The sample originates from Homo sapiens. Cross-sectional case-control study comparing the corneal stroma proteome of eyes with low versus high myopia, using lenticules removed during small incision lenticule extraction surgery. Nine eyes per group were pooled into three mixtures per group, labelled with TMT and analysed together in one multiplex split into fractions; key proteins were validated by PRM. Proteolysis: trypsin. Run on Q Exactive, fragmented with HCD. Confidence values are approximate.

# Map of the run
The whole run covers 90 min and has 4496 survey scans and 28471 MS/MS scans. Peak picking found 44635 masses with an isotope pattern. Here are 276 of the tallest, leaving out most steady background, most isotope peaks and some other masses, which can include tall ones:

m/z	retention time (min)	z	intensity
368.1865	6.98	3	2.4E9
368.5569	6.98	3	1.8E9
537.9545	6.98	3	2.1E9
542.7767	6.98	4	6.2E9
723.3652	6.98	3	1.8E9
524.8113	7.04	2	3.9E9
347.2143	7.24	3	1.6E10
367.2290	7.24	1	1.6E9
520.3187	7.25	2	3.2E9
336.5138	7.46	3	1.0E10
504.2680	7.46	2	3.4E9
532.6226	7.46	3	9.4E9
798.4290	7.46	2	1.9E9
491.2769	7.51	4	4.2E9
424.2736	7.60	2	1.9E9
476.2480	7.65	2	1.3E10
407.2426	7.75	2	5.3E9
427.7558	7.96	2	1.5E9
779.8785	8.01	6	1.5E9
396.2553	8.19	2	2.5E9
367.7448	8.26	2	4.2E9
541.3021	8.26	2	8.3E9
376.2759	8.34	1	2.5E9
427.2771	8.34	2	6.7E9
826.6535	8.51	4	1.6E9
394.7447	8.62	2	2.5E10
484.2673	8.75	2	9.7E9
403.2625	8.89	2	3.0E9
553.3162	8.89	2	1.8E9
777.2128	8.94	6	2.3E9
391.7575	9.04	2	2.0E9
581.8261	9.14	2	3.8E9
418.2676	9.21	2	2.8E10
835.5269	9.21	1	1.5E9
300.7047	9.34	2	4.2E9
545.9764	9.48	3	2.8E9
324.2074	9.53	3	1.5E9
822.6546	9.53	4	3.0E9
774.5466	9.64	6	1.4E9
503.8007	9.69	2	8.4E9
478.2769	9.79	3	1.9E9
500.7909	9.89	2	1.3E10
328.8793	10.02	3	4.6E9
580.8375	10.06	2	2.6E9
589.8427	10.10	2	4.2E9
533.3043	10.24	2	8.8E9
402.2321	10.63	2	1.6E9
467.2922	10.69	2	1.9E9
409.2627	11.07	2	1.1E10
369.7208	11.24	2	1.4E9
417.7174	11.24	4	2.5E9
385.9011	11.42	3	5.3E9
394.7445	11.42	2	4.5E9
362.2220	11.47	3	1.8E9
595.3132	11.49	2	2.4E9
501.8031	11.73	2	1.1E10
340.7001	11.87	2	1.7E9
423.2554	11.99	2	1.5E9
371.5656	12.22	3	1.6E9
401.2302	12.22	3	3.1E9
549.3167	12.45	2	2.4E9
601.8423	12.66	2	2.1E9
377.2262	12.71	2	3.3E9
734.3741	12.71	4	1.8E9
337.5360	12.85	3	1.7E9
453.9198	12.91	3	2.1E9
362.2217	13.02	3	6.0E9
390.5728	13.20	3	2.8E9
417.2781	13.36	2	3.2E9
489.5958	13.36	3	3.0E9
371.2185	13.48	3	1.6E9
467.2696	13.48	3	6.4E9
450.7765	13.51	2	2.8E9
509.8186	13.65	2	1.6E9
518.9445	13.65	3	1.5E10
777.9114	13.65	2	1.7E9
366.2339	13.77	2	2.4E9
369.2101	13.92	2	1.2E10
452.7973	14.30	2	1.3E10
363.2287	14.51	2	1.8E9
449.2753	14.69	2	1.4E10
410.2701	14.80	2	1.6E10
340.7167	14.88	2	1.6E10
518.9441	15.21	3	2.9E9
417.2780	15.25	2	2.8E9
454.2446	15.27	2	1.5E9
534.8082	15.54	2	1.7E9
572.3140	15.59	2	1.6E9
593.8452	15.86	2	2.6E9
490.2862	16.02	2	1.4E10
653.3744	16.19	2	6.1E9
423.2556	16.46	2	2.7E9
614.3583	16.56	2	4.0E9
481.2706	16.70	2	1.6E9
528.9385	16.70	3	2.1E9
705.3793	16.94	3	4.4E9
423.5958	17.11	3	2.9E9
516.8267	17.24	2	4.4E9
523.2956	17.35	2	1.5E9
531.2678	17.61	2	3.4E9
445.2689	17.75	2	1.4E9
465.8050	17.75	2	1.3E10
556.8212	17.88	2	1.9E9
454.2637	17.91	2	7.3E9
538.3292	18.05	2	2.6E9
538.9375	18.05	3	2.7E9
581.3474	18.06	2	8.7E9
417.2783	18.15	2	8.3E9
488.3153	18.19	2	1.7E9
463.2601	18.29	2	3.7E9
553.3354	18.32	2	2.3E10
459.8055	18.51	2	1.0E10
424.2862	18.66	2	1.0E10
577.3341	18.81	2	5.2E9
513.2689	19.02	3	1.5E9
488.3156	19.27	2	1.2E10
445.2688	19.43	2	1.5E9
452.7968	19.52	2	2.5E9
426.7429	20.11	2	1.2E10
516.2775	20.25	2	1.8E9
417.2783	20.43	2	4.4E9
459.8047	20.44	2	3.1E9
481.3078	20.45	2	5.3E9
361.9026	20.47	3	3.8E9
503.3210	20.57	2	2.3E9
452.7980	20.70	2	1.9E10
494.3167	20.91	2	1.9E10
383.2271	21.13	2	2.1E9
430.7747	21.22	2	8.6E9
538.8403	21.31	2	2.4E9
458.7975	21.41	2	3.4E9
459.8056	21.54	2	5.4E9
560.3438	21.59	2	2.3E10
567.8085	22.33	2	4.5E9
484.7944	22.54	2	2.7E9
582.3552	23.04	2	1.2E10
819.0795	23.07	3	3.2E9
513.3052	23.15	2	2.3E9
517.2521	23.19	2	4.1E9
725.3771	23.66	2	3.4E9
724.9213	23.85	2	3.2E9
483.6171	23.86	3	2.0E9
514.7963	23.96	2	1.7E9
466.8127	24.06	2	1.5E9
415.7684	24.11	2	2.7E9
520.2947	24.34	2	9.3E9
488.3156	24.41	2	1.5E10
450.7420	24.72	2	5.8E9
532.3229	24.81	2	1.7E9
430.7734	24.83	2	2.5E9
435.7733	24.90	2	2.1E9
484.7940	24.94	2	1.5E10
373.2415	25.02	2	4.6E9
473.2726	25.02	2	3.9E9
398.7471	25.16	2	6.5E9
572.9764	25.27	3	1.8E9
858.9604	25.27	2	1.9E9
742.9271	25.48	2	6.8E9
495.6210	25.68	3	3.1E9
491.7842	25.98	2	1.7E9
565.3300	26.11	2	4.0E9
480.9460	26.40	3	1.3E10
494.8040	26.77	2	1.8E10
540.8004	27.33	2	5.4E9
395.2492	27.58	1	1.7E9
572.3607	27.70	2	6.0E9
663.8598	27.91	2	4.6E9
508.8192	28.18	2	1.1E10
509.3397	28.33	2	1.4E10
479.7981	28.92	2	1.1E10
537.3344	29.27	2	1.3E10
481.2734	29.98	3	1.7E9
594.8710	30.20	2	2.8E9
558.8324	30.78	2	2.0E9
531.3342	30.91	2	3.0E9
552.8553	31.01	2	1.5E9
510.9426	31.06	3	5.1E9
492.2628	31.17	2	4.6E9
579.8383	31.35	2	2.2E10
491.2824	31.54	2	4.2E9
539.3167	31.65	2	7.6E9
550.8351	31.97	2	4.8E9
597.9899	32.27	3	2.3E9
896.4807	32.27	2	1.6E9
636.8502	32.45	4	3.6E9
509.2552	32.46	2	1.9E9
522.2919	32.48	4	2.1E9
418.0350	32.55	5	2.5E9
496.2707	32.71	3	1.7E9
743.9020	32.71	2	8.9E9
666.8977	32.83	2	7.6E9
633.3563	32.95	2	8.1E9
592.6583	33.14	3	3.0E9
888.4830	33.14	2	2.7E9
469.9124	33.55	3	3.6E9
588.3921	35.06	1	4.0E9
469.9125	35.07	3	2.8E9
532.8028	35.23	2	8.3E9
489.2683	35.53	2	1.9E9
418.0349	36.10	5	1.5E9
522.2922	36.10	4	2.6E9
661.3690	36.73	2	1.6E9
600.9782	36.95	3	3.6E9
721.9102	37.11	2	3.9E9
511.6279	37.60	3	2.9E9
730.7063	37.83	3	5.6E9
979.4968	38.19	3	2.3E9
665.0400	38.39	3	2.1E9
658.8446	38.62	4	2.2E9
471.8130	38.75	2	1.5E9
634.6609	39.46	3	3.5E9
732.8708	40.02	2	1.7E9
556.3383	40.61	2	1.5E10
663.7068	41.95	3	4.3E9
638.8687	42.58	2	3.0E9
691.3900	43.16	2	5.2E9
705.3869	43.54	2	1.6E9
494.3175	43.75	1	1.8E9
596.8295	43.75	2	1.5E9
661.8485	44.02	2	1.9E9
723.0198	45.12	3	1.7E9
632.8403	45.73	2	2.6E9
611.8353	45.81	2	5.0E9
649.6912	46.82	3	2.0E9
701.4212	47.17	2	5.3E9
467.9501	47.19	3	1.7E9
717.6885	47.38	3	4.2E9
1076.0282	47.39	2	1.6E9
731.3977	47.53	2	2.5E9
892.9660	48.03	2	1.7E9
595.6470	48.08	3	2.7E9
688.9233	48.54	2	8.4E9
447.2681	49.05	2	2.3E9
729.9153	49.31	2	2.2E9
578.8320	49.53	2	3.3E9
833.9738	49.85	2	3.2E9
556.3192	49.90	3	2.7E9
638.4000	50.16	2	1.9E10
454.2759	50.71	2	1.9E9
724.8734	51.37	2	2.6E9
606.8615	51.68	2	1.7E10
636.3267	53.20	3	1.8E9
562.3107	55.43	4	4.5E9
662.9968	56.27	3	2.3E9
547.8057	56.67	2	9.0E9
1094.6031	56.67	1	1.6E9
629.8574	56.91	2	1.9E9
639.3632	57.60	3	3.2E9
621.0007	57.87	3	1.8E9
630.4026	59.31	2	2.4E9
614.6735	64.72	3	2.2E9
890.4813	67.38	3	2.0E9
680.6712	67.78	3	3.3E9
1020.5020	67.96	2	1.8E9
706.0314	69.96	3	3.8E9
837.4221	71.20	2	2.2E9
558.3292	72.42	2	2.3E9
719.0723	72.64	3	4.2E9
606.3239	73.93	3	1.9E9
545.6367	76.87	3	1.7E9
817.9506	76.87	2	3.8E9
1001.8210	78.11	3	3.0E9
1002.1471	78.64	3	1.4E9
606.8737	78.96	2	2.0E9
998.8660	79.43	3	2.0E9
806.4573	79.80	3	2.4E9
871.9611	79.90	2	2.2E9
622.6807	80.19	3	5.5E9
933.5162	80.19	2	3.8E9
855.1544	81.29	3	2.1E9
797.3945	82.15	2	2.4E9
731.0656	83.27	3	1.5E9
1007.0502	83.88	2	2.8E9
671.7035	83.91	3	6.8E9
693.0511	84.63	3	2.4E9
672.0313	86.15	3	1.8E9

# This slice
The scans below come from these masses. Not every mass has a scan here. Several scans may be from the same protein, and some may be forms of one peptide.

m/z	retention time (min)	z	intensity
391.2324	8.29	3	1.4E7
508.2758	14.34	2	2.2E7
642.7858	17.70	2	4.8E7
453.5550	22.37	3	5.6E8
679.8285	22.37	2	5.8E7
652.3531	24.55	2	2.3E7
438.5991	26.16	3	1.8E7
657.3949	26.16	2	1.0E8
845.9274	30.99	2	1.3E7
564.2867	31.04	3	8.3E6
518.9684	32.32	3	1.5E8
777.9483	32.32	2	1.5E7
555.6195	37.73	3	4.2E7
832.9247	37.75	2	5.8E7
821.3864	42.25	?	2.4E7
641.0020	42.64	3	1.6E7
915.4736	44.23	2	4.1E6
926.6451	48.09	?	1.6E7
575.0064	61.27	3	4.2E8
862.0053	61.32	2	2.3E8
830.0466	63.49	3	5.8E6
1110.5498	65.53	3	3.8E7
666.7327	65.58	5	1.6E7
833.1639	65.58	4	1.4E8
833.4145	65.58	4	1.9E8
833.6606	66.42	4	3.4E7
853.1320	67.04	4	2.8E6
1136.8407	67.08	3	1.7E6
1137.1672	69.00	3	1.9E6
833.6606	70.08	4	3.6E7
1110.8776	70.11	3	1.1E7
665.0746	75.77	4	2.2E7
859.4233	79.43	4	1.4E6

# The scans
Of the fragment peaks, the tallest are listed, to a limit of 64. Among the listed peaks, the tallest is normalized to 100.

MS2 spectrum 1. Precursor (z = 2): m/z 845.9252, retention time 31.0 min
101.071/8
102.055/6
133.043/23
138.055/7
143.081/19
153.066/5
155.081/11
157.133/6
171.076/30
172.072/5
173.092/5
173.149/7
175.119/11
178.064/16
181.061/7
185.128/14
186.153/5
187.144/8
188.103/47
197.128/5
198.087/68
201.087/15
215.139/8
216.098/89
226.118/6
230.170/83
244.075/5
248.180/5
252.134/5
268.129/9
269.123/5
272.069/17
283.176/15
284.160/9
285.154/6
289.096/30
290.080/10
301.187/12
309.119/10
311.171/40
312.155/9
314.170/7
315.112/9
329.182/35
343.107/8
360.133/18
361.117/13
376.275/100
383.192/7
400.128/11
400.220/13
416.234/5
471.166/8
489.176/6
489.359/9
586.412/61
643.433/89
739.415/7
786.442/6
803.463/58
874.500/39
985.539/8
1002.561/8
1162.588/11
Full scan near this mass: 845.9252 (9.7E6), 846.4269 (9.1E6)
Assigned peaks:
mz,ion
376.28,y1
489.36,y2
586.41,y3
643.43,y4
803.46,y5
874.50,y6
1002.56,y7
1162.59,y8
216.10,b2
329.18,b3
400.22,b4
786.44,y5-NH3
985.54,y7-NH3
198.09,b2-H2O
311.17,b3-H2O
312.16,b3-NH3
383.19,b4-NH3
188.10,a2
301.19,a3
155.08,int(GP)
157.13,int(IA-CO)
173.09,int(AE-CO)
185.13,int(IA)
187.14,int(TI-CO)
197.13,int(TI-H2O)
201.09,int(AE)
215.14,int(TI)
272.07,int(EC(cam)-H2O)
289.10,int(C(cam)Q)
290.08,int(EC(cam))
314.17,int(IAE)
315.11,int(C(cam)GP)
343.11,int(AEC(cam)-H2O)
360.13,int(C(cam)QA)
361.12,int(AEC(cam))
489.18,int(AEC(cam)Q)
101.07,immonium Q
102.06,immonium E
133.04,immonium C(cam)
230.17,whole tag
Sequence: NTIAEC(cam)QAC(cam)GPLK(tmt) (99%)
Protein: Thrombospondin-4 (THBS4, P35443)

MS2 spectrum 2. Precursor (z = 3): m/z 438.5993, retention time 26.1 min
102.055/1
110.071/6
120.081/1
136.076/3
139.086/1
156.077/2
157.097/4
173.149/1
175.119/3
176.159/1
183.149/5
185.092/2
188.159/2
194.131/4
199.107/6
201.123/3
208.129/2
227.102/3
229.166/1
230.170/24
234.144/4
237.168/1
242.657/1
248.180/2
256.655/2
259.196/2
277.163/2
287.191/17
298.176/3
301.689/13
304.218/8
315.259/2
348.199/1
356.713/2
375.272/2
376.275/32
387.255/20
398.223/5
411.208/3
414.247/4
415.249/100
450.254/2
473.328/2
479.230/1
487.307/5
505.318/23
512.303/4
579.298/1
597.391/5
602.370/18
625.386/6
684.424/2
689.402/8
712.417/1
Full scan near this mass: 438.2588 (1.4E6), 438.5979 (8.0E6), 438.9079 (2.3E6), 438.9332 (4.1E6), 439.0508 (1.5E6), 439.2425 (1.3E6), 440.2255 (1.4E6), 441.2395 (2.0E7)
Assigned peaks:
mz,ion
376.28,y1
505.32,y2
602.37,y3
301.69,y3^2+
689.40,y4
287.19,b1
415.25,b2
512.30,b3
625.39,b4
712.42,b5
487.31,y2-H2O
398.22,b2-NH3
259.20,a1
387.26,a2
597.39,a4
684.42,a5
157.10,int(SP-CO)
185.09,int(SP)
199.11,int(PE-CO)
201.12,int(LS)
227.10,int(PE)
298.18,int(PLS)
102.06,immonium E
230.17,whole tag
Sequence: (tmt)-GQPLSPEK(tmt) (99%)
Protein: Immunoglobulin heavy constant mu (IGHM, P01871)

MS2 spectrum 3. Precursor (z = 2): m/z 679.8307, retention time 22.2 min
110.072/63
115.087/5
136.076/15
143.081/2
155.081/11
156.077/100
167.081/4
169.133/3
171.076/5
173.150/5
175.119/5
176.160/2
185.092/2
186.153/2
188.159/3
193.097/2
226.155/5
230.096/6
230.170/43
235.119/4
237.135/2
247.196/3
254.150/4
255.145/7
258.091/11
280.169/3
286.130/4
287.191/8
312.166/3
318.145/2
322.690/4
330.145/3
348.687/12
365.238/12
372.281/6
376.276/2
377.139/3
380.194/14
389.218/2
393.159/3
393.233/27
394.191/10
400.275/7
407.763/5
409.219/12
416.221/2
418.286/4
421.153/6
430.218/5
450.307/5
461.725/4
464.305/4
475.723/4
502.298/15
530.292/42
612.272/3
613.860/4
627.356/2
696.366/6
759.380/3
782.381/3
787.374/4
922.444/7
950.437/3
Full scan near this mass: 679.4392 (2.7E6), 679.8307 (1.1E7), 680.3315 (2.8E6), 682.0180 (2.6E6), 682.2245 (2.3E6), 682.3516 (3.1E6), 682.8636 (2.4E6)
Assigned peaks:
mz,ion
156.08,y1
255.15,y2
312.17,y3
409.22,y4
393.23,b1
530.29,b2
787.37,b4
394.19,b4^2+
950.44,b5
475.72,b5^2+
237.14,y2-H2O
365.24,a1
502.30,a2
759.38,a4
922.44,a5
155.08,int(PG)
230.10,int(PC(cam)-CO)
235.12,int(HP)
254.15,int(PGV)
258.09,int(PC(cam))
318.15,int(YPG)
421.15,int(PC(cam)Y)
110.07,immonium H
136.08,immonium Y
230.17,whole tag
Sequence: (tmt)-YHPC(cam)YPGVH (99%)
Protein: Thrombospondin-4 (THBS4, P35443)

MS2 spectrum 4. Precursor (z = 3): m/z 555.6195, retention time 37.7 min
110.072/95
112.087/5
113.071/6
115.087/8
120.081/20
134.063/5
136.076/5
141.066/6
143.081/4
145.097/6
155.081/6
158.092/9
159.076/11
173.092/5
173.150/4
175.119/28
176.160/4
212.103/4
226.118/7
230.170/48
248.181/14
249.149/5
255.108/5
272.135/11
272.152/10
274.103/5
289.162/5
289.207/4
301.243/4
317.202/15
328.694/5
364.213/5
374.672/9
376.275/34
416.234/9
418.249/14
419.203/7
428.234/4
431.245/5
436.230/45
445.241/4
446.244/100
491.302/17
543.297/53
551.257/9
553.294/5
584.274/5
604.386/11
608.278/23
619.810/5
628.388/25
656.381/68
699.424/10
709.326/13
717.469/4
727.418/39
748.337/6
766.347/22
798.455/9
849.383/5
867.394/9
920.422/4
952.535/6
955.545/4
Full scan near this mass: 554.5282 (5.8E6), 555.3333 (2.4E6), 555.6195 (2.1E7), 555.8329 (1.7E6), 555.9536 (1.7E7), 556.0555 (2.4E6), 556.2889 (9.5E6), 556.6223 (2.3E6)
Assigned peaks:
mz,ion
175.12,y1
289.16,y2
436.23,y3
551.26,y4
608.28,y5
709.33,y6
766.35,y7
867.39,y8
317.20,b1
446.24,b2
543.30,b3
656.38,b4
727.42,b5
798.46,b6
158.09,y1-NH3
272.14,y2-NH3
419.20,y3-NH3
748.34,y7-H2O
374.67,y7-H2O^2+
849.38,y8-H2O
920.42,y9-H2O
428.23,b2-H2O
289.21,a1
418.25,a2
628.39,a4
699.42,a5
115.09,int(AA-CO)
141.07,int(TG-H2O)
143.08,int(AA)
145.10,int(AT-CO)
155.08,int(AT-H2O)
159.08,int(TG)
173.09,int(AT)
274.10,int(TGD)
112.09,immonium R-NH3
120.08,immonium F
230.17,whole tag
Sequence: (tmt)-SEPLAATGTGDFNR (99%)
Protein: Thrombospondin-4 (THBS4, P35443)

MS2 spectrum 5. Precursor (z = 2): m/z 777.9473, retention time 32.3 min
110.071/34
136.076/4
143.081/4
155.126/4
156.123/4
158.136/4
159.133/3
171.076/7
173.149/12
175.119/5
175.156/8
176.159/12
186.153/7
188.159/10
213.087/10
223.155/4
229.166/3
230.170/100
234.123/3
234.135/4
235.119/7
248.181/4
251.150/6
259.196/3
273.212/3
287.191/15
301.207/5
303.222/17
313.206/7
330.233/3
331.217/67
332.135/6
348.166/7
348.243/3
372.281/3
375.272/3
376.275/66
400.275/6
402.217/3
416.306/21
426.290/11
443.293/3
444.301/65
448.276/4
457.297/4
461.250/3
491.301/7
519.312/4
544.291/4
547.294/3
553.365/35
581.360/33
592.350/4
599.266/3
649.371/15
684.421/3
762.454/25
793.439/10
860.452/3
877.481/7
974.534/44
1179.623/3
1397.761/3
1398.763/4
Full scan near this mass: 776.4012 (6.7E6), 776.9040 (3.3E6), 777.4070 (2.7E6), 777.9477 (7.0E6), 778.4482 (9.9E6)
Assigned peaks:
mz,ion
376.28,y1
491.30,y2
592.35,y3
649.37,y4
762.45,y5
877.48,y6
974.53,y7
331.22,b1
444.30,b2
581.36,b3
793.44,b5
1179.62,b9
860.45,y6-NH3
547.29,y8-H2O^2+
426.29,b2-H2O
303.22,a1
416.31,a2
553.37,a3
213.09,int(PD)
223.16,int(LH-CO)
235.12,int(HP)
251.15,int(LH)
599.27,int(PDLGTD)
110.07,immonium H
230.17,whole tag
Sequence: (tmt)-TLHPDLGTDK(tmt) (99%)
Protein: L-lactate dehydrogenase A chain (LDHA, P00338)

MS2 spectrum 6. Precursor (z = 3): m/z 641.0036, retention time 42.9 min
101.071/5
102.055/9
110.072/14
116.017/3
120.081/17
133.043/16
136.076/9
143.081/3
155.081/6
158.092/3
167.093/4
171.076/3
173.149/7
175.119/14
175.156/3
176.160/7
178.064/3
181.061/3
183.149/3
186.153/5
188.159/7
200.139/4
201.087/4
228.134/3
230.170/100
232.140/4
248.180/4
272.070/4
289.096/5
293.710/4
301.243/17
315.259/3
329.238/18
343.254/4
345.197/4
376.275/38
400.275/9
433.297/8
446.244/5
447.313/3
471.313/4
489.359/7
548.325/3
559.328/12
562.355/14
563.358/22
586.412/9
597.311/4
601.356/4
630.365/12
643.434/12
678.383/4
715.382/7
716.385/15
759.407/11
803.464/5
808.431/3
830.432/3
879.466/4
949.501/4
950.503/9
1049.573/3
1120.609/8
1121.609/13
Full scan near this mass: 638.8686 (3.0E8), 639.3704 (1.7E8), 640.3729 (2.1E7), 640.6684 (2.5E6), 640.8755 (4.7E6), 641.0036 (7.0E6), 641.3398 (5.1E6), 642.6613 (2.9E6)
Against scan 1, the neutral mass is about 230.15 Da heavier. The peaks in common include scan 1's y1, y2, y3, y4 and y5. Shifted by that mass: scan 1's b2 to 446.24, b3 to 559.33, b4 to 630.37.
Assigned peaks:
mz,ion
376.28,y1
489.36,y2
586.41,y3
293.71,y3^2+
643.43,y4
803.46,y5
345.20,b1
446.24,b2
559.33,b3
630.37,b4
759.41,b5
289.10,int(AC(cam)G)
101.07,immonium Q
102.06,immonium E
133.04,immonium C(cam)
230.17,whole tag
Sequence: (tmt)-N(deam)TIAEC(cam)QAC(cam)GPLK(tmt) (99%)
Protein: Thrombospondin-4 (THBS4, P35443)

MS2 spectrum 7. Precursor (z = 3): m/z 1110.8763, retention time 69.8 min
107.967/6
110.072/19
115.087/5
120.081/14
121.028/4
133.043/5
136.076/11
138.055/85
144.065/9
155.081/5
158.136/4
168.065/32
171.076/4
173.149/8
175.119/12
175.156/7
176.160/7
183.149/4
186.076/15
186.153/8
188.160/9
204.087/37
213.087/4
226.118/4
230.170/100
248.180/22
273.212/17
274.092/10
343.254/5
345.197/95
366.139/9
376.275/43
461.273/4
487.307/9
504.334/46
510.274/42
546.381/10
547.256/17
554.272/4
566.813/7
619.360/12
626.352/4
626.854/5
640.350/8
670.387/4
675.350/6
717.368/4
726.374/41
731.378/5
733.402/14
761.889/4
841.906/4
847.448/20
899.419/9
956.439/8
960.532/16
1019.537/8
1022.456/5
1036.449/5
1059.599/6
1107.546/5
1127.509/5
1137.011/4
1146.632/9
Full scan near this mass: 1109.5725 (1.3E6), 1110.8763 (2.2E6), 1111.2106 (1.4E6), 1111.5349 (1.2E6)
Assigned peaks:
mz,ion
376.28,y1
504.33,y2
619.36,y3
733.40,y4
847.45,y5
960.53,y6
1059.60,y7
1146.63,y8
345.20,b1
547.26,b3
1019.54,b5
510.27,b5^2+
566.81,b6^2+
640.35,b7^2+
726.37,b9^2+
761.89,b10^2+
841.91,b11^2+
899.42,b12^2+
956.44,b13^2+
1036.45,b14^2+
487.31,y2-NH3
717.37,b9-H2O^2+
1127.51,b16-H2O^2+
675.35,int(SDK(tmt)D)
120.08,immonium F
133.04,immonium C(cam)
230.17,whole tag
Sequence: (tmt)-N(deam)SDK(tmt)DIFGDAC(cam)DNC(cam)LSVLNNDQK(tmt) (99%)
Protein: Thrombospondin-4 (THBS4, P35443)

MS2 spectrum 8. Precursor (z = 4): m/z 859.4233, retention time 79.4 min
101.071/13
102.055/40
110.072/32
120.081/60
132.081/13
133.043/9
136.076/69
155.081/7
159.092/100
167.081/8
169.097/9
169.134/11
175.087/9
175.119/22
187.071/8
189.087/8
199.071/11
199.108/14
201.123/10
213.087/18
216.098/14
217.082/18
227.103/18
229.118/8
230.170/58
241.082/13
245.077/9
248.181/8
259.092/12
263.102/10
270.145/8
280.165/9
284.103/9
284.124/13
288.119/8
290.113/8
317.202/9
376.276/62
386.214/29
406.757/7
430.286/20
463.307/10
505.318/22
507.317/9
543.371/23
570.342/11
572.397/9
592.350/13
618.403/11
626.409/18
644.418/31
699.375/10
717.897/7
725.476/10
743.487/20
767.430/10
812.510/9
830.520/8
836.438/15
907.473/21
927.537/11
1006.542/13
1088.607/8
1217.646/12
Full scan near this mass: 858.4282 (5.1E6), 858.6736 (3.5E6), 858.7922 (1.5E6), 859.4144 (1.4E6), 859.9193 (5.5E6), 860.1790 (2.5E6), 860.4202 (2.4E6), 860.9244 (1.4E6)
Assigned peaks:
mz,ion
175.12,y1
386.21,y3
699.38,y6
836.44,y7
907.47,y8
1006.54,y9
317.20,b1
430.29,b2
543.37,b3
644.42,b4
743.49,b5
830.52,b6
1088.61,b8
1217.65,b9
626.41,b4-H2O
725.48,b5-H2O
812.51,b6-H2O
187.07,int(GE)
189.09,int(SE-CO)
199.07,int(SE-H2O)
201.12,int(TV)
216.10,int(NT)
217.08,int(SE)
241.08,int(EE-H2O)
259.09,int(EE)
288.12,int(TGE)
102.06,immonium E
110.07,immonium H
133.04,immonium C(cam)
136.08,immonium Y
159.09,immonium W
230.17,whole tag
Sequence: (tmt)-SILTVSEEEWNTGETYTC(cam)VVAHEALPNR (99%)
Protein: Immunoglobulin heavy constant mu (IGHM, P01871)

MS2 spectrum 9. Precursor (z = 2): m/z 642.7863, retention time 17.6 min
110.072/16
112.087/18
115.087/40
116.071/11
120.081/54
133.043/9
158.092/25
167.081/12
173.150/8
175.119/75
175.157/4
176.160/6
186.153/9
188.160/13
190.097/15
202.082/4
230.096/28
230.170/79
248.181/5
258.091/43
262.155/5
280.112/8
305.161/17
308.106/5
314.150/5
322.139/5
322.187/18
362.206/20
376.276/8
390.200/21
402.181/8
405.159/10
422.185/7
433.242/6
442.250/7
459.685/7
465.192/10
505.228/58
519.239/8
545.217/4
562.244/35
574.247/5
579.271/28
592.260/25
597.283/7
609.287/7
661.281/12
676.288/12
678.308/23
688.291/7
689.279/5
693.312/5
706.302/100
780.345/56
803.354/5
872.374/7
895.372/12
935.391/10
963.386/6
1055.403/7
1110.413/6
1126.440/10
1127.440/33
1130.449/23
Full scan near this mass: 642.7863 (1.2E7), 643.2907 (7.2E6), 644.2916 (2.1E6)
Assigned peaks:
mz,ion
175.12,y1
322.19,y2
579.27,y4
693.31,y5
780.35,y6
895.37,y7
390.20,b1
505.23,b2
592.26,b3
706.30,b4
803.35,b5
963.39,b6
158.09,y1-NH3
305.16,y2-NH3
465.19,y3-NH3
562.24,y4-NH3
676.29,y5-NH3
574.25,b3-H2O
688.29,b4-H2O
689.28,b4-NH3
362.21,a1
678.31,a4
935.39,a6
202.08,int(SN)
230.10,int(PC(cam)-CO)
258.09,int(PC(cam))
280.11,int(C(cam)F-CO)
308.11,int(C(cam)F)
405.16,int(PC(cam)F)
112.09,immonium R-NH3
120.08,immonium F
133.04,immonium C(cam)
230.17,whole tag
Sequence: (tmt)-C(cam)DSNPC(cam)FR (99%)
Protein: Thrombospondin-4 (THBS4, P35443)

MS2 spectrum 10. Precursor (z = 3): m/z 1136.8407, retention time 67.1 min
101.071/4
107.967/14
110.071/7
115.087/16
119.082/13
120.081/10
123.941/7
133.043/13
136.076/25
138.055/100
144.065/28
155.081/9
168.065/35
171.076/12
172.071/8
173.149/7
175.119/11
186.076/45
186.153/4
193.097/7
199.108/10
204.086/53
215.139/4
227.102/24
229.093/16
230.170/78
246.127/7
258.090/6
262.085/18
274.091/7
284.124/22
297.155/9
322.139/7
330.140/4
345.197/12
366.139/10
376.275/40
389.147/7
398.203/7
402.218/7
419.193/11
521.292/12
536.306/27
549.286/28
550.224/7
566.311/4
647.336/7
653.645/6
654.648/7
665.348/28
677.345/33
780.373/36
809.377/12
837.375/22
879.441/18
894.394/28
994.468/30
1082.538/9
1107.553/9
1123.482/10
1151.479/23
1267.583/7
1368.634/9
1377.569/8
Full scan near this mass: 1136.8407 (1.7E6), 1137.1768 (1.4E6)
Assigned peaks:
mz,ion
376.28,y1
536.31,y2
665.35,y3
780.37,y4
879.44,y5
994.47,y6
1107.55,y7
1267.58,y8
1368.63,y9
345.20,b1
402.22,b2
549.29,b3
677.35,b4
837.38,b5
894.39,b6
1151.48,b8
1377.57,b10
647.34,y3-H2O
521.29,a3
809.38,a5
1123.48,a8
229.09,int(GNG)
284.12,int(PEG)
322.14,int(GYT)
330.14,int(TGNG)
389.15,int(C(cam)ID)
101.07,immonium Q
120.08,immonium F
133.04,immonium C(cam)
136.08,immonium Y
230.17,whole tag
Sequence: (tmt)-DGFQC(cam)GPC(cam)PEGYTGNGITC(cam)IDVDEC(cam)K(tmt) as its M+1 isotope (90%) / (tmt)-DGFQC(cam)GPC(cam)PEGYTGN(deam)GITC(cam)IDVDEC(cam)K(tmt) (5%)
Protein: Thrombospondin-4 (THBS4, P35443)

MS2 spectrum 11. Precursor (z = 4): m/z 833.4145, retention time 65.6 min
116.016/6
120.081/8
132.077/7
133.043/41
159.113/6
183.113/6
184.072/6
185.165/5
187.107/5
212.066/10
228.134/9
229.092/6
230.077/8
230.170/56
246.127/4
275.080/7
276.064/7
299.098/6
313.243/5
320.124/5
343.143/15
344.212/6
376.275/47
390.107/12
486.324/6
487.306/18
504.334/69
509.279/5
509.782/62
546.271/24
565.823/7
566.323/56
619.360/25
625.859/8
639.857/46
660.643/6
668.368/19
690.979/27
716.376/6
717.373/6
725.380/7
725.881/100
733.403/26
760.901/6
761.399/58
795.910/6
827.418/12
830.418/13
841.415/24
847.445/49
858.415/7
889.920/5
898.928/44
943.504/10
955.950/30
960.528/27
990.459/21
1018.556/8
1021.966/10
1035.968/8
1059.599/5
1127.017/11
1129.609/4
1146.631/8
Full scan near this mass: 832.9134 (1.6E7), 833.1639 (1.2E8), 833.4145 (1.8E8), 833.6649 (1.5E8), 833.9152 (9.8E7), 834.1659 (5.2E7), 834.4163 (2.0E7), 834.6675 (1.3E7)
Assigned peaks:
mz,ion
376.28,y1
504.33,y2
619.36,y3
733.40,y4
847.45,y5
960.53,y6
1059.60,y7
1146.63,y8
344.21,b1
546.27,b3
1018.56,b5
509.78,b5^2+
566.32,b6^2+
639.86,b7^2+
668.37,b8^2+
725.88,b9^2+
761.40,b10^2+
841.42,b11^2+
898.93,b12^2+
955.95,b13^2+
1035.97,b14^2+
486.32,y2-H2O
487.31,y2-NH3
716.38,y4-NH3
830.42,y5-NH3
943.50,y6-NH3
1129.61,y8-NH3
717.37,b9-NH3^2+
889.92,b12-H2O^2+
1127.02,b16-H2O^2+
159.11,int(SV-CO)
187.11,int(SV)
228.13,int(LN)
229.09,int(NN)
230.08,int(DN)
275.08,int(NC(cam))
276.06,int(C(cam)D)
320.12,int(FGD)
390.11,int(C(cam)DN)
120.08,immonium F
133.04,immonium C(cam)
230.17,whole tag
Sequence: (tmt)-NSDK(tmt)DIFGDAC(cam)DNC(cam)LSVLNNDQK(tmt) as its M+1 isotope (99%)
Protein: Thrombospondin-4 (THBS4, P35443)

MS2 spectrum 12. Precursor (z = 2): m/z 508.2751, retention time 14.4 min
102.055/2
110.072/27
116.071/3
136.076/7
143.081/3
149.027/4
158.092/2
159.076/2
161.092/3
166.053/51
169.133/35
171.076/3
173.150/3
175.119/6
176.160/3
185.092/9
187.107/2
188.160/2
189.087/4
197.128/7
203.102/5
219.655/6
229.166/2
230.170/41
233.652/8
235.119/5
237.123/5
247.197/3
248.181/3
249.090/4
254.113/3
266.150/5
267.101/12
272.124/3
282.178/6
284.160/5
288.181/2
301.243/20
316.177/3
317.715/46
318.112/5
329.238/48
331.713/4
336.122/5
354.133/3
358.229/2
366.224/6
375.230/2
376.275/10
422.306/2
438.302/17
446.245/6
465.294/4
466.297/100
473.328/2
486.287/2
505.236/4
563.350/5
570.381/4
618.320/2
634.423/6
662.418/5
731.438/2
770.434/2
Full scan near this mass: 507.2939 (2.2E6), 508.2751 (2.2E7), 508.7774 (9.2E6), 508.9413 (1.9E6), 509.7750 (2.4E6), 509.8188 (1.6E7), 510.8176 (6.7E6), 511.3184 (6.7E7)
Assigned peaks:
mz,ion
166.05,y1
267.10,y2
354.13,y3
329.24,b1
466.30,b2
563.35,b3
662.42,b4
331.71,b4^2+
375.23,b5^2+
102.06,y1-CH4SO
203.10,y2-CH4SO
249.09,y2-H2O
336.12,y3-H2O
731.44,b5-H2O
366.22,b5-H2O^2+
301.24,a1
438.30,a2
634.42,a4
161.09,int(ST-CO)
169.13,int(PV-CO)
171.08,int(ST-H2O)
187.11,int(VS)
189.09,int(ST)
197.13,int(PV)
235.12,int(HP)
266.15,int(PVS-H2O)
284.16,int(PVS)
110.07,immonium H
230.17,whole tag
Sequence: (tmt)-VHPVSTM(ox) (99%)
Protein: L-lactate dehydrogenase A chain (LDHA, P00338) (or a close relative)

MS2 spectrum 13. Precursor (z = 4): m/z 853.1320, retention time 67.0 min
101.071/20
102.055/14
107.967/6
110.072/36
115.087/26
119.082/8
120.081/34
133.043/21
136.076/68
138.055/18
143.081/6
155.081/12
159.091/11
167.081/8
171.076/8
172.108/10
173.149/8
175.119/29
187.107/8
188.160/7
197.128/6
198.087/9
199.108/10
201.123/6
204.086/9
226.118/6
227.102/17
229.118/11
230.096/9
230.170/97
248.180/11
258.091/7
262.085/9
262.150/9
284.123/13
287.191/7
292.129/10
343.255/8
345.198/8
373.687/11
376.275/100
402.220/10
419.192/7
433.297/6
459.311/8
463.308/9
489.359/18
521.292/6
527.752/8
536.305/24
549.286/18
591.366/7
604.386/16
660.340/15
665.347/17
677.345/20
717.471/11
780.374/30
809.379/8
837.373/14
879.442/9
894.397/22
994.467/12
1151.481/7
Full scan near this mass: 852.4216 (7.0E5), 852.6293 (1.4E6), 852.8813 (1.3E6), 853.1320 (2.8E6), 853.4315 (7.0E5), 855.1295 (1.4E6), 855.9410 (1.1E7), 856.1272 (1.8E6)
Assigned peaks:
mz,ion
376.28,y1
536.31,y2
665.35,y3
780.37,y4
879.44,y5
994.47,y6
345.20,b1
402.22,b2
549.29,b3
677.35,b4
837.37,b5
894.40,b6
1151.48,b8
521.29,a3
809.38,a5
284.12,int(PEG)
101.07,immonium Q
102.06,immonium E
120.08,immonium F
133.04,immonium C(cam)
136.08,immonium Y
230.17,whole tag
Sequence: (tmt)-DGFQC(cam)GPC(cam)PEGYTGNGITC(cam)IDVDEC(cam)K(tmt) as its M+2 isotope (75%) / (tmt)-DGFQC(cam)GPC(cam)PEGYTGN(deam)GITC(cam)IDVDEC(cam)K(tmt) as its M+1 isotope (20%)
Protein: Thrombospondin-4 (THBS4, P35443)

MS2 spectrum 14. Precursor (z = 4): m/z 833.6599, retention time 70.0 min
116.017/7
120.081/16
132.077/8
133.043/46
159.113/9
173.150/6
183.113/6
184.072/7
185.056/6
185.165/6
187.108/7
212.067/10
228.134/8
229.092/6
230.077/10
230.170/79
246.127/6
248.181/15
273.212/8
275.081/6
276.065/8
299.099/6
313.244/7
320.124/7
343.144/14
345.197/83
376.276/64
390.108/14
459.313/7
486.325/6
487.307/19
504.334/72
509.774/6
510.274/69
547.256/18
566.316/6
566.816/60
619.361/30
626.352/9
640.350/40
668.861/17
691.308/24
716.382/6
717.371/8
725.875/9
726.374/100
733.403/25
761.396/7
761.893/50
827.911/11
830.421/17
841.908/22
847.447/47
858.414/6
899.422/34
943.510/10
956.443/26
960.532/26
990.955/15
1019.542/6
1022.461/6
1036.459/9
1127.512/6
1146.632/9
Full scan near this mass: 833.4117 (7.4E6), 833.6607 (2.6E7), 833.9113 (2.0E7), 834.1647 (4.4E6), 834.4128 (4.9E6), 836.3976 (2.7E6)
Assigned peaks:
mz,ion
376.28,y1
504.33,y2
619.36,y3
733.40,y4
847.45,y5
960.53,y6
1146.63,y8
345.20,b1
547.26,b3
1019.54,b5
510.27,b5^2+
566.82,b6^2+
640.35,b7^2+
668.86,b8^2+
726.37,b9^2+
761.89,b10^2+
841.91,b11^2+
899.42,b12^2+
956.44,b13^2+
1036.46,b14^2+
486.33,y2-H2O
487.31,y2-NH3
716.38,y4-NH3
830.42,y5-NH3
943.51,y6-NH3
717.37,b9-H2O^2+
1127.51,b16-H2O^2+
159.11,int(SV-CO)
187.11,int(SV)
228.13,int(LN)
229.09,int(NN)
230.08,int(DN)
275.08,int(NC(cam))
276.07,int(C(cam)D)
320.12,int(FGD)
390.11,int(C(cam)DN)
120.08,immonium F
133.04,immonium C(cam)
230.17,whole tag
Sequence: (tmt)-N(deam)SDK(tmt)DIFGDAC(cam)DNC(cam)LSVLNNDQK(tmt) as its M+1 isotope (90%)
Protein: Thrombospondin-4 (THBS4, P35443)

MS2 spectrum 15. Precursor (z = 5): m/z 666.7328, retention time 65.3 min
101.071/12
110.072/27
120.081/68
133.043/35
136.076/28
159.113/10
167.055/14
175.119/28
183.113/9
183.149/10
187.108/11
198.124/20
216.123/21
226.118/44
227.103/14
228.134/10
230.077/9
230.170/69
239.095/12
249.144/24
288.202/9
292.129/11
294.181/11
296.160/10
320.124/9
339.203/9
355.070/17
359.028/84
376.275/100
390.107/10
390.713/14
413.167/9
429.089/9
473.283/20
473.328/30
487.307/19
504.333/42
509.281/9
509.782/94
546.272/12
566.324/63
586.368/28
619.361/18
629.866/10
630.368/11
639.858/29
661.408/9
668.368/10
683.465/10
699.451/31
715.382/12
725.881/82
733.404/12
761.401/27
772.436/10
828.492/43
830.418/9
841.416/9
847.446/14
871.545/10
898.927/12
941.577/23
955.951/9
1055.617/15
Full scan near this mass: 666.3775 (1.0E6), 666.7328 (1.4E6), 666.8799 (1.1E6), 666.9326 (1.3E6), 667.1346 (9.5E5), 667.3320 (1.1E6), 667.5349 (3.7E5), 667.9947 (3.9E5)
Against scan 7, the neutral mass is about 0.98 Da lighter. Shared peaks include scan 7's y1, y2, y3, y4 and y5. Moved by the same mass, divided by the ion's charge: that scan's b3 to 546.27, b5^2+ to 509.78, b6^2+ to 566.32, b7^2+ to 639.86, b9^2+ to 725.88.
Assigned peaks:
mz,ion
376.28,y1
504.33,y2
619.36,y3
733.40,y4
847.45,y5
546.27,b3
509.78,b5^2+
566.32,b6^2+
639.86,b7^2+
668.37,b8^2+
725.88,b9^2+
761.40,b10^2+
841.42,b11^2+
898.93,b12^2+
955.95,b13^2+
487.31,y2-NH3
830.42,y5-NH3
159.11,int(SV-CO)
187.11,int(SV)
228.13,int(LN)
230.08,int(DN)
320.12,int(FGD)
390.11,int(C(cam)DN)
101.07,immonium Q
120.08,immonium F
133.04,immonium C(cam)
230.17,whole tag
Sequence: (tmt)-NSDK(tmt)DIFGDAC(cam)DNC(cam)LSVLNNDQK(tmt) (99%)
Protein: Thrombospondin-4 (THBS4, P35443)

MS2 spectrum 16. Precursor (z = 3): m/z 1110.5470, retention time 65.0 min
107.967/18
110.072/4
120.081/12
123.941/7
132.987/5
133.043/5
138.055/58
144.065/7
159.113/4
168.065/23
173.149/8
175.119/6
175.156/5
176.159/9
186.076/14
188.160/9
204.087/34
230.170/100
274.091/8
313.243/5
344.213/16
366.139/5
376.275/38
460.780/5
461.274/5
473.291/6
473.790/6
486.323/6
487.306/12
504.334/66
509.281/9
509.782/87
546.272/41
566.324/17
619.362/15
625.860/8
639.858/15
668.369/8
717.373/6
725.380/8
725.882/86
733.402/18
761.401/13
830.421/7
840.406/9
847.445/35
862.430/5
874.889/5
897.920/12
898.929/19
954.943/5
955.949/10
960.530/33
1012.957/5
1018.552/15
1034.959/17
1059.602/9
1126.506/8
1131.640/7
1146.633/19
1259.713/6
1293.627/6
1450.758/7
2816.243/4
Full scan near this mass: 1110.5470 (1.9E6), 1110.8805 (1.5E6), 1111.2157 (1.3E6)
Same neutral mass as scan 15, at another charge and at about the same time. Shared peaks include that scan's b10^2+, b12^2+, b13^2+, y1, y2, y3, y4 and y5.
Assigned peaks:
mz,ion
376.28,y1
504.33,y2
619.36,y3
733.40,y4
847.45,y5
960.53,y6
1059.60,y7
1146.63,y8
1259.71,y9
344.21,b1
546.27,b3
1018.55,b5
509.78,b5^2+
1131.64,b6
566.32,b6^2+
639.86,b7^2+
668.37,b8^2+
1450.76,b9
725.88,b9^2+
761.40,b10^2+
898.93,b12^2+
955.95,b13^2+
486.32,y2-H2O
487.31,y2-NH3
830.42,y5-NH3
717.37,b9-NH3^2+
473.29,int(DK(tmt))
120.08,immonium F
133.04,immonium C(cam)
230.17,whole tag
Sequence: (tmt)-NSDK(tmt)DIFGDAC(cam)DNC(cam)LSVLNNDQK(tmt) (99%)
Protein: Thrombospondin-4 (THBS4, P35443)

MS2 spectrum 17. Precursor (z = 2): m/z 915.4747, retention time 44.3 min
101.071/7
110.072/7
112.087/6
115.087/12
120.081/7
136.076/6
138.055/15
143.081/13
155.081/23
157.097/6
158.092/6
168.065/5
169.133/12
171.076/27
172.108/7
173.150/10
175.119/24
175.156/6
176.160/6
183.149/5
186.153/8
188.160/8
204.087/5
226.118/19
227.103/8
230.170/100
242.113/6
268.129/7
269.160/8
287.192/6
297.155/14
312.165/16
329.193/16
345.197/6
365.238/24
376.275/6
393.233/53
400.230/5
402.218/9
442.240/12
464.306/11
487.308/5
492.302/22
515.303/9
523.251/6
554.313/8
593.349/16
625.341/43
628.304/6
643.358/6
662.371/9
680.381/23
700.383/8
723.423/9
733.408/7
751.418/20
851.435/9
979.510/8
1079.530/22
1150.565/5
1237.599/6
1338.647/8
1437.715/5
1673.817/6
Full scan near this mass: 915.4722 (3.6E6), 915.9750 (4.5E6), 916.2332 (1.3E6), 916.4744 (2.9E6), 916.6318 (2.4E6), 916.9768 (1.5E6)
Assigned peaks:
mz,ion
175.12,y1
329.19,y3
400.23,y4
625.34,y6
851.44,y8
1079.53,y10
1150.57,y11
1237.60,y12
1338.65,y13
1437.72,y14
393.23,b1
492.30,b2
593.35,b3
680.38,b4
751.42,b5
979.51,b7
158.09,y1-NH3
312.17,y3-NH3
662.37,b4-H2O
733.41,b5-H2O
365.24,a1
464.31,a2
723.42,a5
155.08,int(PG)
226.12,int(PQ)
227.10,int(PE)
297.16,int(PQA)
523.25,int(PEPQA)
101.07,immonium Q
112.09,immonium R-NH3
136.08,immonium Y
230.17,whole tag
Sequence: (tmt)-YVTSAPMPEPQAPGR (99%)
Protein: Immunoglobulin heavy constant mu (IGHM, P01871) (or a close relative)

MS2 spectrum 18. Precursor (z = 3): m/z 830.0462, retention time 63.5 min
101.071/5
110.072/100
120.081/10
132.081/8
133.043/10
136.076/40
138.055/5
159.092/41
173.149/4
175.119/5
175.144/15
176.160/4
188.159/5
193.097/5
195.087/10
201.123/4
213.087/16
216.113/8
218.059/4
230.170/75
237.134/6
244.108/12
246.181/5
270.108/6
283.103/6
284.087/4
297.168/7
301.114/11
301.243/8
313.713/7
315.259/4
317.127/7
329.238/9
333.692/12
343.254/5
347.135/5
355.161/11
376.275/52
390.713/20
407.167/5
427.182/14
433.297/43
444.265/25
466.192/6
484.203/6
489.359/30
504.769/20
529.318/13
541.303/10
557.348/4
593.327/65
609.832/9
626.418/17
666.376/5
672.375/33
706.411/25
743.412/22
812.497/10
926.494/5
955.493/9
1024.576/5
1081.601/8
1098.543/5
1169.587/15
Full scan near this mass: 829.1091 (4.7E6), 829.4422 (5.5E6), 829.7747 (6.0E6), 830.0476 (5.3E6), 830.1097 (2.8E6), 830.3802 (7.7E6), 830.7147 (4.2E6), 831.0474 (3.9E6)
Assigned peaks:
mz,ion
376.28,y1
433.30,y2
593.33,y3
297.17,y3^2+
706.41,y4
926.49,y6
1098.54,y8
1169.59,y9
301.11,b3
283.10,b3-H2O
284.09,b3-NH3
484.20,b5-NH3
101.07,a1
317.13,int(VC(cam)G)
133.04,immonium C(cam)
136.08,immonium Y
159.09,immonium W
230.17,whole tag
Sequence: QGDVTC(cam)VC(cam)GVGWAGDGYIC(cam)GK(tmt) (90%)
Protein: Thrombospondin-4 (THBS4, P35443)

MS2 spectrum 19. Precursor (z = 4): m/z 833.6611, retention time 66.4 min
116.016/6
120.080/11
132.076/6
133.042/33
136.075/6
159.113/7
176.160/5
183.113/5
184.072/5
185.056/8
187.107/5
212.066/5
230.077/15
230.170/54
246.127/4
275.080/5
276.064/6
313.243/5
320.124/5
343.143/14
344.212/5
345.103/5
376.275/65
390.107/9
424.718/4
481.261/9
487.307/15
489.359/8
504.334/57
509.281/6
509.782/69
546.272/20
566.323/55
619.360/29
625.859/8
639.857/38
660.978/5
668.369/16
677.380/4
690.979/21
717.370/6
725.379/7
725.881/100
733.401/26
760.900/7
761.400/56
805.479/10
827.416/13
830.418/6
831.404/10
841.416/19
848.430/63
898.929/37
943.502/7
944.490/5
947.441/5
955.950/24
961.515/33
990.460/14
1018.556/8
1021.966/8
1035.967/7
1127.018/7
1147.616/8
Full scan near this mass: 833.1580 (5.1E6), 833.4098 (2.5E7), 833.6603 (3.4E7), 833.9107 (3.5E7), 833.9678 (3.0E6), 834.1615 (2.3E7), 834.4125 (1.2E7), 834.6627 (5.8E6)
Assigned peaks:
mz,ion
376.28,y1
504.33,y2
619.36,y3
733.40,y4
848.43,y5
424.72,y5^2+
961.52,y6
481.26,y6^2+
1147.62,y8
344.21,b1
546.27,b3
1018.56,b5
509.78,b5^2+
566.32,b6^2+
639.86,b7^2+
668.37,b8^2+
725.88,b9^2+
761.40,b10^2+
841.42,b11^2+
898.93,b12^2+
955.95,b13^2+
1035.97,b14^2+
487.31,y2-NH3
830.42,y5-H2O
831.40,y5-NH3
943.50,y6-H2O
944.49,y6-NH3
717.37,b9-NH3^2+
947.44,b13-NH3^2+
1127.02,b16-H2O^2+
159.11,int(SV-CO)
187.11,int(SV)
230.08,int(DN)
275.08,int(NC(cam))
276.06,int(C(cam)D)
320.12,int(FGD)
345.10,int(N(deam)ND)
390.11,int(C(cam)DN)
120.08,immonium F
133.04,immonium C(cam)
230.17,whole tag
Sequence: (tmt)-NSDK(tmt)DIFGDAC(cam)DNC(cam)LSVLN(deam)NDQK(tmt) as its M+1 isotope (90%)
Protein: Thrombospondin-4 (THBS4, P35443)

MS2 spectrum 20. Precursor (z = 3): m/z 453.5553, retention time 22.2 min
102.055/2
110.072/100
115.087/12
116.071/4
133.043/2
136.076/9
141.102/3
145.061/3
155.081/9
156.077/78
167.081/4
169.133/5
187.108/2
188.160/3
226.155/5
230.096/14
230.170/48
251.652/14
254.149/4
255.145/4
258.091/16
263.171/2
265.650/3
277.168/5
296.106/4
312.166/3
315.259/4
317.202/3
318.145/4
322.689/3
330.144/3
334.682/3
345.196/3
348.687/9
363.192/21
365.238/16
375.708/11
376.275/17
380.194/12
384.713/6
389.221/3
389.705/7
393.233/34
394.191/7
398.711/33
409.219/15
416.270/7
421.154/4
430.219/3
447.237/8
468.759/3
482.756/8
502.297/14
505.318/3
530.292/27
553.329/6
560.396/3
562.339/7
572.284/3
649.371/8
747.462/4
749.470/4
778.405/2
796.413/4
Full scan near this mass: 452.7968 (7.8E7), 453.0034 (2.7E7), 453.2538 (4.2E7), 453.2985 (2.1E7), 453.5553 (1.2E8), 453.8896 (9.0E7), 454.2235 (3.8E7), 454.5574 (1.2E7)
The same neutral mass as scan 3, in a different charge state and at about the same time. Recurring here: that scan's b1, b2, b4^2+, y1, y2, y3 and y4.
Assigned peaks:
mz,ion
156.08,y1
255.15,y2
312.17,y3
409.22,y4
572.28,y5
393.23,b1
530.29,b2
265.65,b2^2+
394.19,b4^2+
365.24,a1
502.30,a2
155.08,int(PG)
230.10,int(PC(cam)-CO)
254.15,int(PGV)
258.09,int(PC(cam))
318.15,int(YPG)
421.15,int(PC(cam)Y)
110.07,immonium H
133.04,immonium C(cam)
136.08,immonium Y
230.17,whole tag
Sequence: (tmt)-YHPC(cam)YPGVH (99%)
Protein: Thrombospondin-4 (THBS4, P35443)

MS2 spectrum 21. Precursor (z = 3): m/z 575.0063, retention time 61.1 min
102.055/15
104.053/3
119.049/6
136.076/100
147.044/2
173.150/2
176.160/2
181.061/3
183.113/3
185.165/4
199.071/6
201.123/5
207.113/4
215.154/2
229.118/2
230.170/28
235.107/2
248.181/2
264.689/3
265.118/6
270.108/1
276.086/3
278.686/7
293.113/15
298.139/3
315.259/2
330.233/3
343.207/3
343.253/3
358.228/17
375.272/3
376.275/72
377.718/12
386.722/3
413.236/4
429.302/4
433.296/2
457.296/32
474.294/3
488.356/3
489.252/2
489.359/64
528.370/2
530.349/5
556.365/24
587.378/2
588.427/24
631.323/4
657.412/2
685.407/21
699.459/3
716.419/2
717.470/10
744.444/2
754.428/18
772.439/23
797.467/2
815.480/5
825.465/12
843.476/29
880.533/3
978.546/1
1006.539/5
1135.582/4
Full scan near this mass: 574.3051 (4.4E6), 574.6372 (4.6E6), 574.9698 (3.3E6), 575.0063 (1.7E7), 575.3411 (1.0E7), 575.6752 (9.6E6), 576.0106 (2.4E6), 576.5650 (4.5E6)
Assigned peaks:
mz,ion
376.28,y1
489.36,y2
588.43,y3
717.47,y4
880.53,y5
358.23,b1
457.30,b2
556.37,b3
685.41,b4
772.44,b5
843.48,b6
1006.54,b7
1135.58,b8
699.46,y4-H2O
754.43,b5-H2O
825.47,b6-H2O
330.23,a1
429.30,a2
528.37,a3
657.41,a4
744.44,a5
815.48,a6
978.55,a7
201.12,int(VE-CO)
207.11,int(AY-CO)
229.12,int(VE)
235.11,int(AY)
265.12,int(YE-CO)
293.11,int(YE)
102.06,immonium E
136.08,immonium Y
230.17,whole tag
Sequence: (tmt)-QVVESAYEVIK(tmt) (99%)
Protein: L-lactate dehydrogenase A chain (LDHA, P00338)

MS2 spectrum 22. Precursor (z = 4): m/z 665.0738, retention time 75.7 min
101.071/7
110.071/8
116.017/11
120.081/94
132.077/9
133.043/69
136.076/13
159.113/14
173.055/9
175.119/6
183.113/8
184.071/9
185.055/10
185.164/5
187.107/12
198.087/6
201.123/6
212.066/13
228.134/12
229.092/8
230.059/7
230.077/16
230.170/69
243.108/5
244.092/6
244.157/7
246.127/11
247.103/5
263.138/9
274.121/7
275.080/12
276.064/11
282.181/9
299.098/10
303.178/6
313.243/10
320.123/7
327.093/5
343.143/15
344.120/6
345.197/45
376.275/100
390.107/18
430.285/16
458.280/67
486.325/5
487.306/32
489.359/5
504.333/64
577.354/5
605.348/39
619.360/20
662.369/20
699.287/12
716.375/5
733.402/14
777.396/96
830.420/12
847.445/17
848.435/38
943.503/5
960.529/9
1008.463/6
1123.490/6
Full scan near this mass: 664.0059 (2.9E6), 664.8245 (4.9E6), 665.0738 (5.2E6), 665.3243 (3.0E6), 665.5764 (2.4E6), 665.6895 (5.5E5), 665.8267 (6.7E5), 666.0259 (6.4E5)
Assigned peaks:
mz,ion
376.28,y1
504.33,y2
619.36,y3
733.40,y4
847.45,y5
960.53,y6
345.20,b1
458.28,b2
605.35,b3
662.37,b4
777.40,b5
848.44,b6
1008.46,b7
1123.49,b8
486.33,y2-H2O
487.31,y2-NH3
244.16,y2-NH3^2+
716.38,y4-NH3
943.50,y6-NH3
830.42,b6-H2O
430.29,a2
577.35,a3
159.11,int(SV-CO)
173.06,int(GD)
183.11,int(LS-H2O)
187.11,int(SV)
201.12,int(LS)
228.13,int(LN)
229.09,int(NN)
230.08,int(DN)
244.09,int(DQ)
246.13,int(C(cam)L-CO)
274.12,int(C(cam)L)
275.08,int(NC(cam))
276.06,int(C(cam)D)
320.12,int(FGD)
344.12,int(NND)
390.11,int(C(cam)DN)
101.07,immonium Q
120.08,immonium F
133.04,immonium C(cam)
230.17,whole tag
Sequence: (tmt)-DIFGDAC(cam)DNC(cam)LSVLNNDQK(tmt) as its M+1 isotope (99%)
Protein: Thrombospondin-4 (THBS4, P35443)

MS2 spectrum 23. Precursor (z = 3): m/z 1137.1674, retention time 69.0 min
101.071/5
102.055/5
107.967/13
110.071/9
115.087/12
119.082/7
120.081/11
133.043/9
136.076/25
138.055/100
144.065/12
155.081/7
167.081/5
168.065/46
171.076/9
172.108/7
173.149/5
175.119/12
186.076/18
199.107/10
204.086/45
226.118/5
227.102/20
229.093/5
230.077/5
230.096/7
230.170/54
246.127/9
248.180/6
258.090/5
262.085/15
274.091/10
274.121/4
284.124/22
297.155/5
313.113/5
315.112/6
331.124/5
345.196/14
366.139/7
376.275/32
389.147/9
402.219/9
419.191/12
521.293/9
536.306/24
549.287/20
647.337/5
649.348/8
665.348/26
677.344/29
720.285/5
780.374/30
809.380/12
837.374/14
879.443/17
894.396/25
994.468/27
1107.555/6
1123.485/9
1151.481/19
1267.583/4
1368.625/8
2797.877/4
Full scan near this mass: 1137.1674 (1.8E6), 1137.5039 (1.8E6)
Assigned peaks:
mz,ion
376.28,y1
536.31,y2
665.35,y3
780.37,y4
879.44,y5
994.47,y6
1107.56,y7
1267.58,y8
1368.63,y9
345.20,b1
402.22,b2
549.29,b3
677.34,b4
837.37,b5
894.40,b6
1151.48,b8
647.34,y3-H2O
521.29,a3
649.35,a4
809.38,a5
1123.49,a8
230.08,int(GN(deam)G)
284.12,int(PEG)
315.11,int(C(cam)GP)
331.12,int(TGN(deam)G)
389.15,int(C(cam)ID)
101.07,immonium Q
102.06,immonium E
120.08,immonium F
133.04,immonium C(cam)
136.08,immonium Y
230.17,whole tag
Sequence: (tmt)-DGFQC(cam)GPC(cam)PEGYTGN(deam)GITC(cam)IDVDEC(cam)K(tmt) as its M+1 isotope (90%)
Protein: Thrombospondin-4 (THBS4, P35443)

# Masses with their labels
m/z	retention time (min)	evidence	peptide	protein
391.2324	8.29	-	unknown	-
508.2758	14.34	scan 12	(tmt)-VHPVSTM(ox)	LDHA (or a close relative)
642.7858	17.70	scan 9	(tmt)-C(cam)DSNPC(cam)FR	THBS4
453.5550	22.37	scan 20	(tmt)-YHPC(cam)YPGVH	THBS4
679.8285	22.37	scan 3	(tmt)-YHPC(cam)YPGVH	THBS4
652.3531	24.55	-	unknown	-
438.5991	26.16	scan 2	(tmt)-GQPLSPEK(tmt)	IGHM
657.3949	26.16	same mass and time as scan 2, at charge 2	(tmt)-GQPLSPEK(tmt)	IGHM
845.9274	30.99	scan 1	NTIAEC(cam)QAC(cam)GPLK(tmt)	THBS4
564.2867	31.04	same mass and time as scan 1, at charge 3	NTIAEC(cam)QAC(cam)GPLK(tmt)	THBS4
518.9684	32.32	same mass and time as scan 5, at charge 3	(tmt)-TLHPDLGTDK(tmt)	LDHA
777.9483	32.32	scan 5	(tmt)-TLHPDLGTDK(tmt)	LDHA
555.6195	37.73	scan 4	(tmt)-SEPLAATGTGDFNR	THBS4
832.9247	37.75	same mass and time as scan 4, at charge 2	(tmt)-SEPLAATGTGDFNR	THBS4
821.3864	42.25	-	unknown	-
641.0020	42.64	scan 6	(tmt)-N(deam)TIAEC(cam)QAC(cam)GPLK(tmt)	THBS4
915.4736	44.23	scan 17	(tmt)-YVTSAPMPEPQAPGR	IGHM (or a close relative)
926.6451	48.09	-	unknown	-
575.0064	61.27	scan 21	(tmt)-QVVESAYEVIK(tmt)	LDHA
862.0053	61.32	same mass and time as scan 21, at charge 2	(tmt)-QVVESAYEVIK(tmt)	LDHA
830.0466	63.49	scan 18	QGDVTC(cam)VC(cam)GVGWAGDGYIC(cam)GK(tmt)	THBS4
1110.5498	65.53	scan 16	(tmt)-NSDK(tmt)DIFGDAC(cam)DNC(cam)LSVLNNDQK(tmt)	THBS4
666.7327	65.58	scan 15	(tmt)-NSDK(tmt)DIFGDAC(cam)DNC(cam)LSVLNNDQK(tmt)	THBS4
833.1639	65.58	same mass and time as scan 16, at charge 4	(tmt)-NSDK(tmt)DIFGDAC(cam)DNC(cam)LSVLNNDQK(tmt)	THBS4
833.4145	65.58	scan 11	(tmt)-NSDK(tmt)DIFGDAC(cam)DNC(cam)LSVLNNDQK(tmt) as its M+1 isotope	THBS4
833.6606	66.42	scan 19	(tmt)-NSDK(tmt)DIFGDAC(cam)DNC(cam)LSVLN(deam)NDQK(tmt) as its M+1 isotope	THBS4
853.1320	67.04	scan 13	(tmt)-DGFQC(cam)GPC(cam)PEGYTGNGITC(cam)IDVDEC(cam)K(tmt) as its M+2 isotope (uncertain)	THBS4
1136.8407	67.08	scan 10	(tmt)-DGFQC(cam)GPC(cam)PEGYTGNGITC(cam)IDVDEC(cam)K(tmt) as its M+1 isotope	THBS4
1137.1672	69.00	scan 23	(tmt)-DGFQC(cam)GPC(cam)PEGYTGN(deam)GITC(cam)IDVDEC(cam)K(tmt) as its M+1 isotope	THBS4
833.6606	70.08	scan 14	(tmt)-N(deam)SDK(tmt)DIFGDAC(cam)DNC(cam)LSVLNNDQK(tmt) as its M+1 isotope	THBS4
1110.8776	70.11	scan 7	(tmt)-N(deam)SDK(tmt)DIFGDAC(cam)DNC(cam)LSVLNNDQK(tmt)	THBS4
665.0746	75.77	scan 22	(tmt)-DIFGDAC(cam)DNC(cam)LSVLNNDQK(tmt) as its M+1 isotope	THBS4
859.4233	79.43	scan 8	(tmt)-SILTVSEEEWNTGETYTC(cam)VVAHEALPNR	IGHM

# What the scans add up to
- Scans 1, 3, 4, 6, 7, 9, 10, 11, 13, 14, 15, 16, 18, 19, 20, 22 and 23: 8 peptides of Thrombospondin-4 (THBS4, P35443). These scans cover residues 208-221, 253-265, 290-297, 306-340, 443-463 and 533-555 of its 961 residues.
- Scans 2, 8 and 17: 3 peptides of Immunoglobulin heavy constant mu (IGHM, P01871). These scans cover residues 369-391 and 396-423 of its 474 residues. 1 of the peptides could also come from a close relative.
- Scans 5, 12 and 21: 3 peptides of L-lactate dehydrogenase A chain (LDHA, P00338). These scans cover residues 213-222, 233-243 and 270-276 of its 332 residues. 1 of the peptides could also come from a close relative.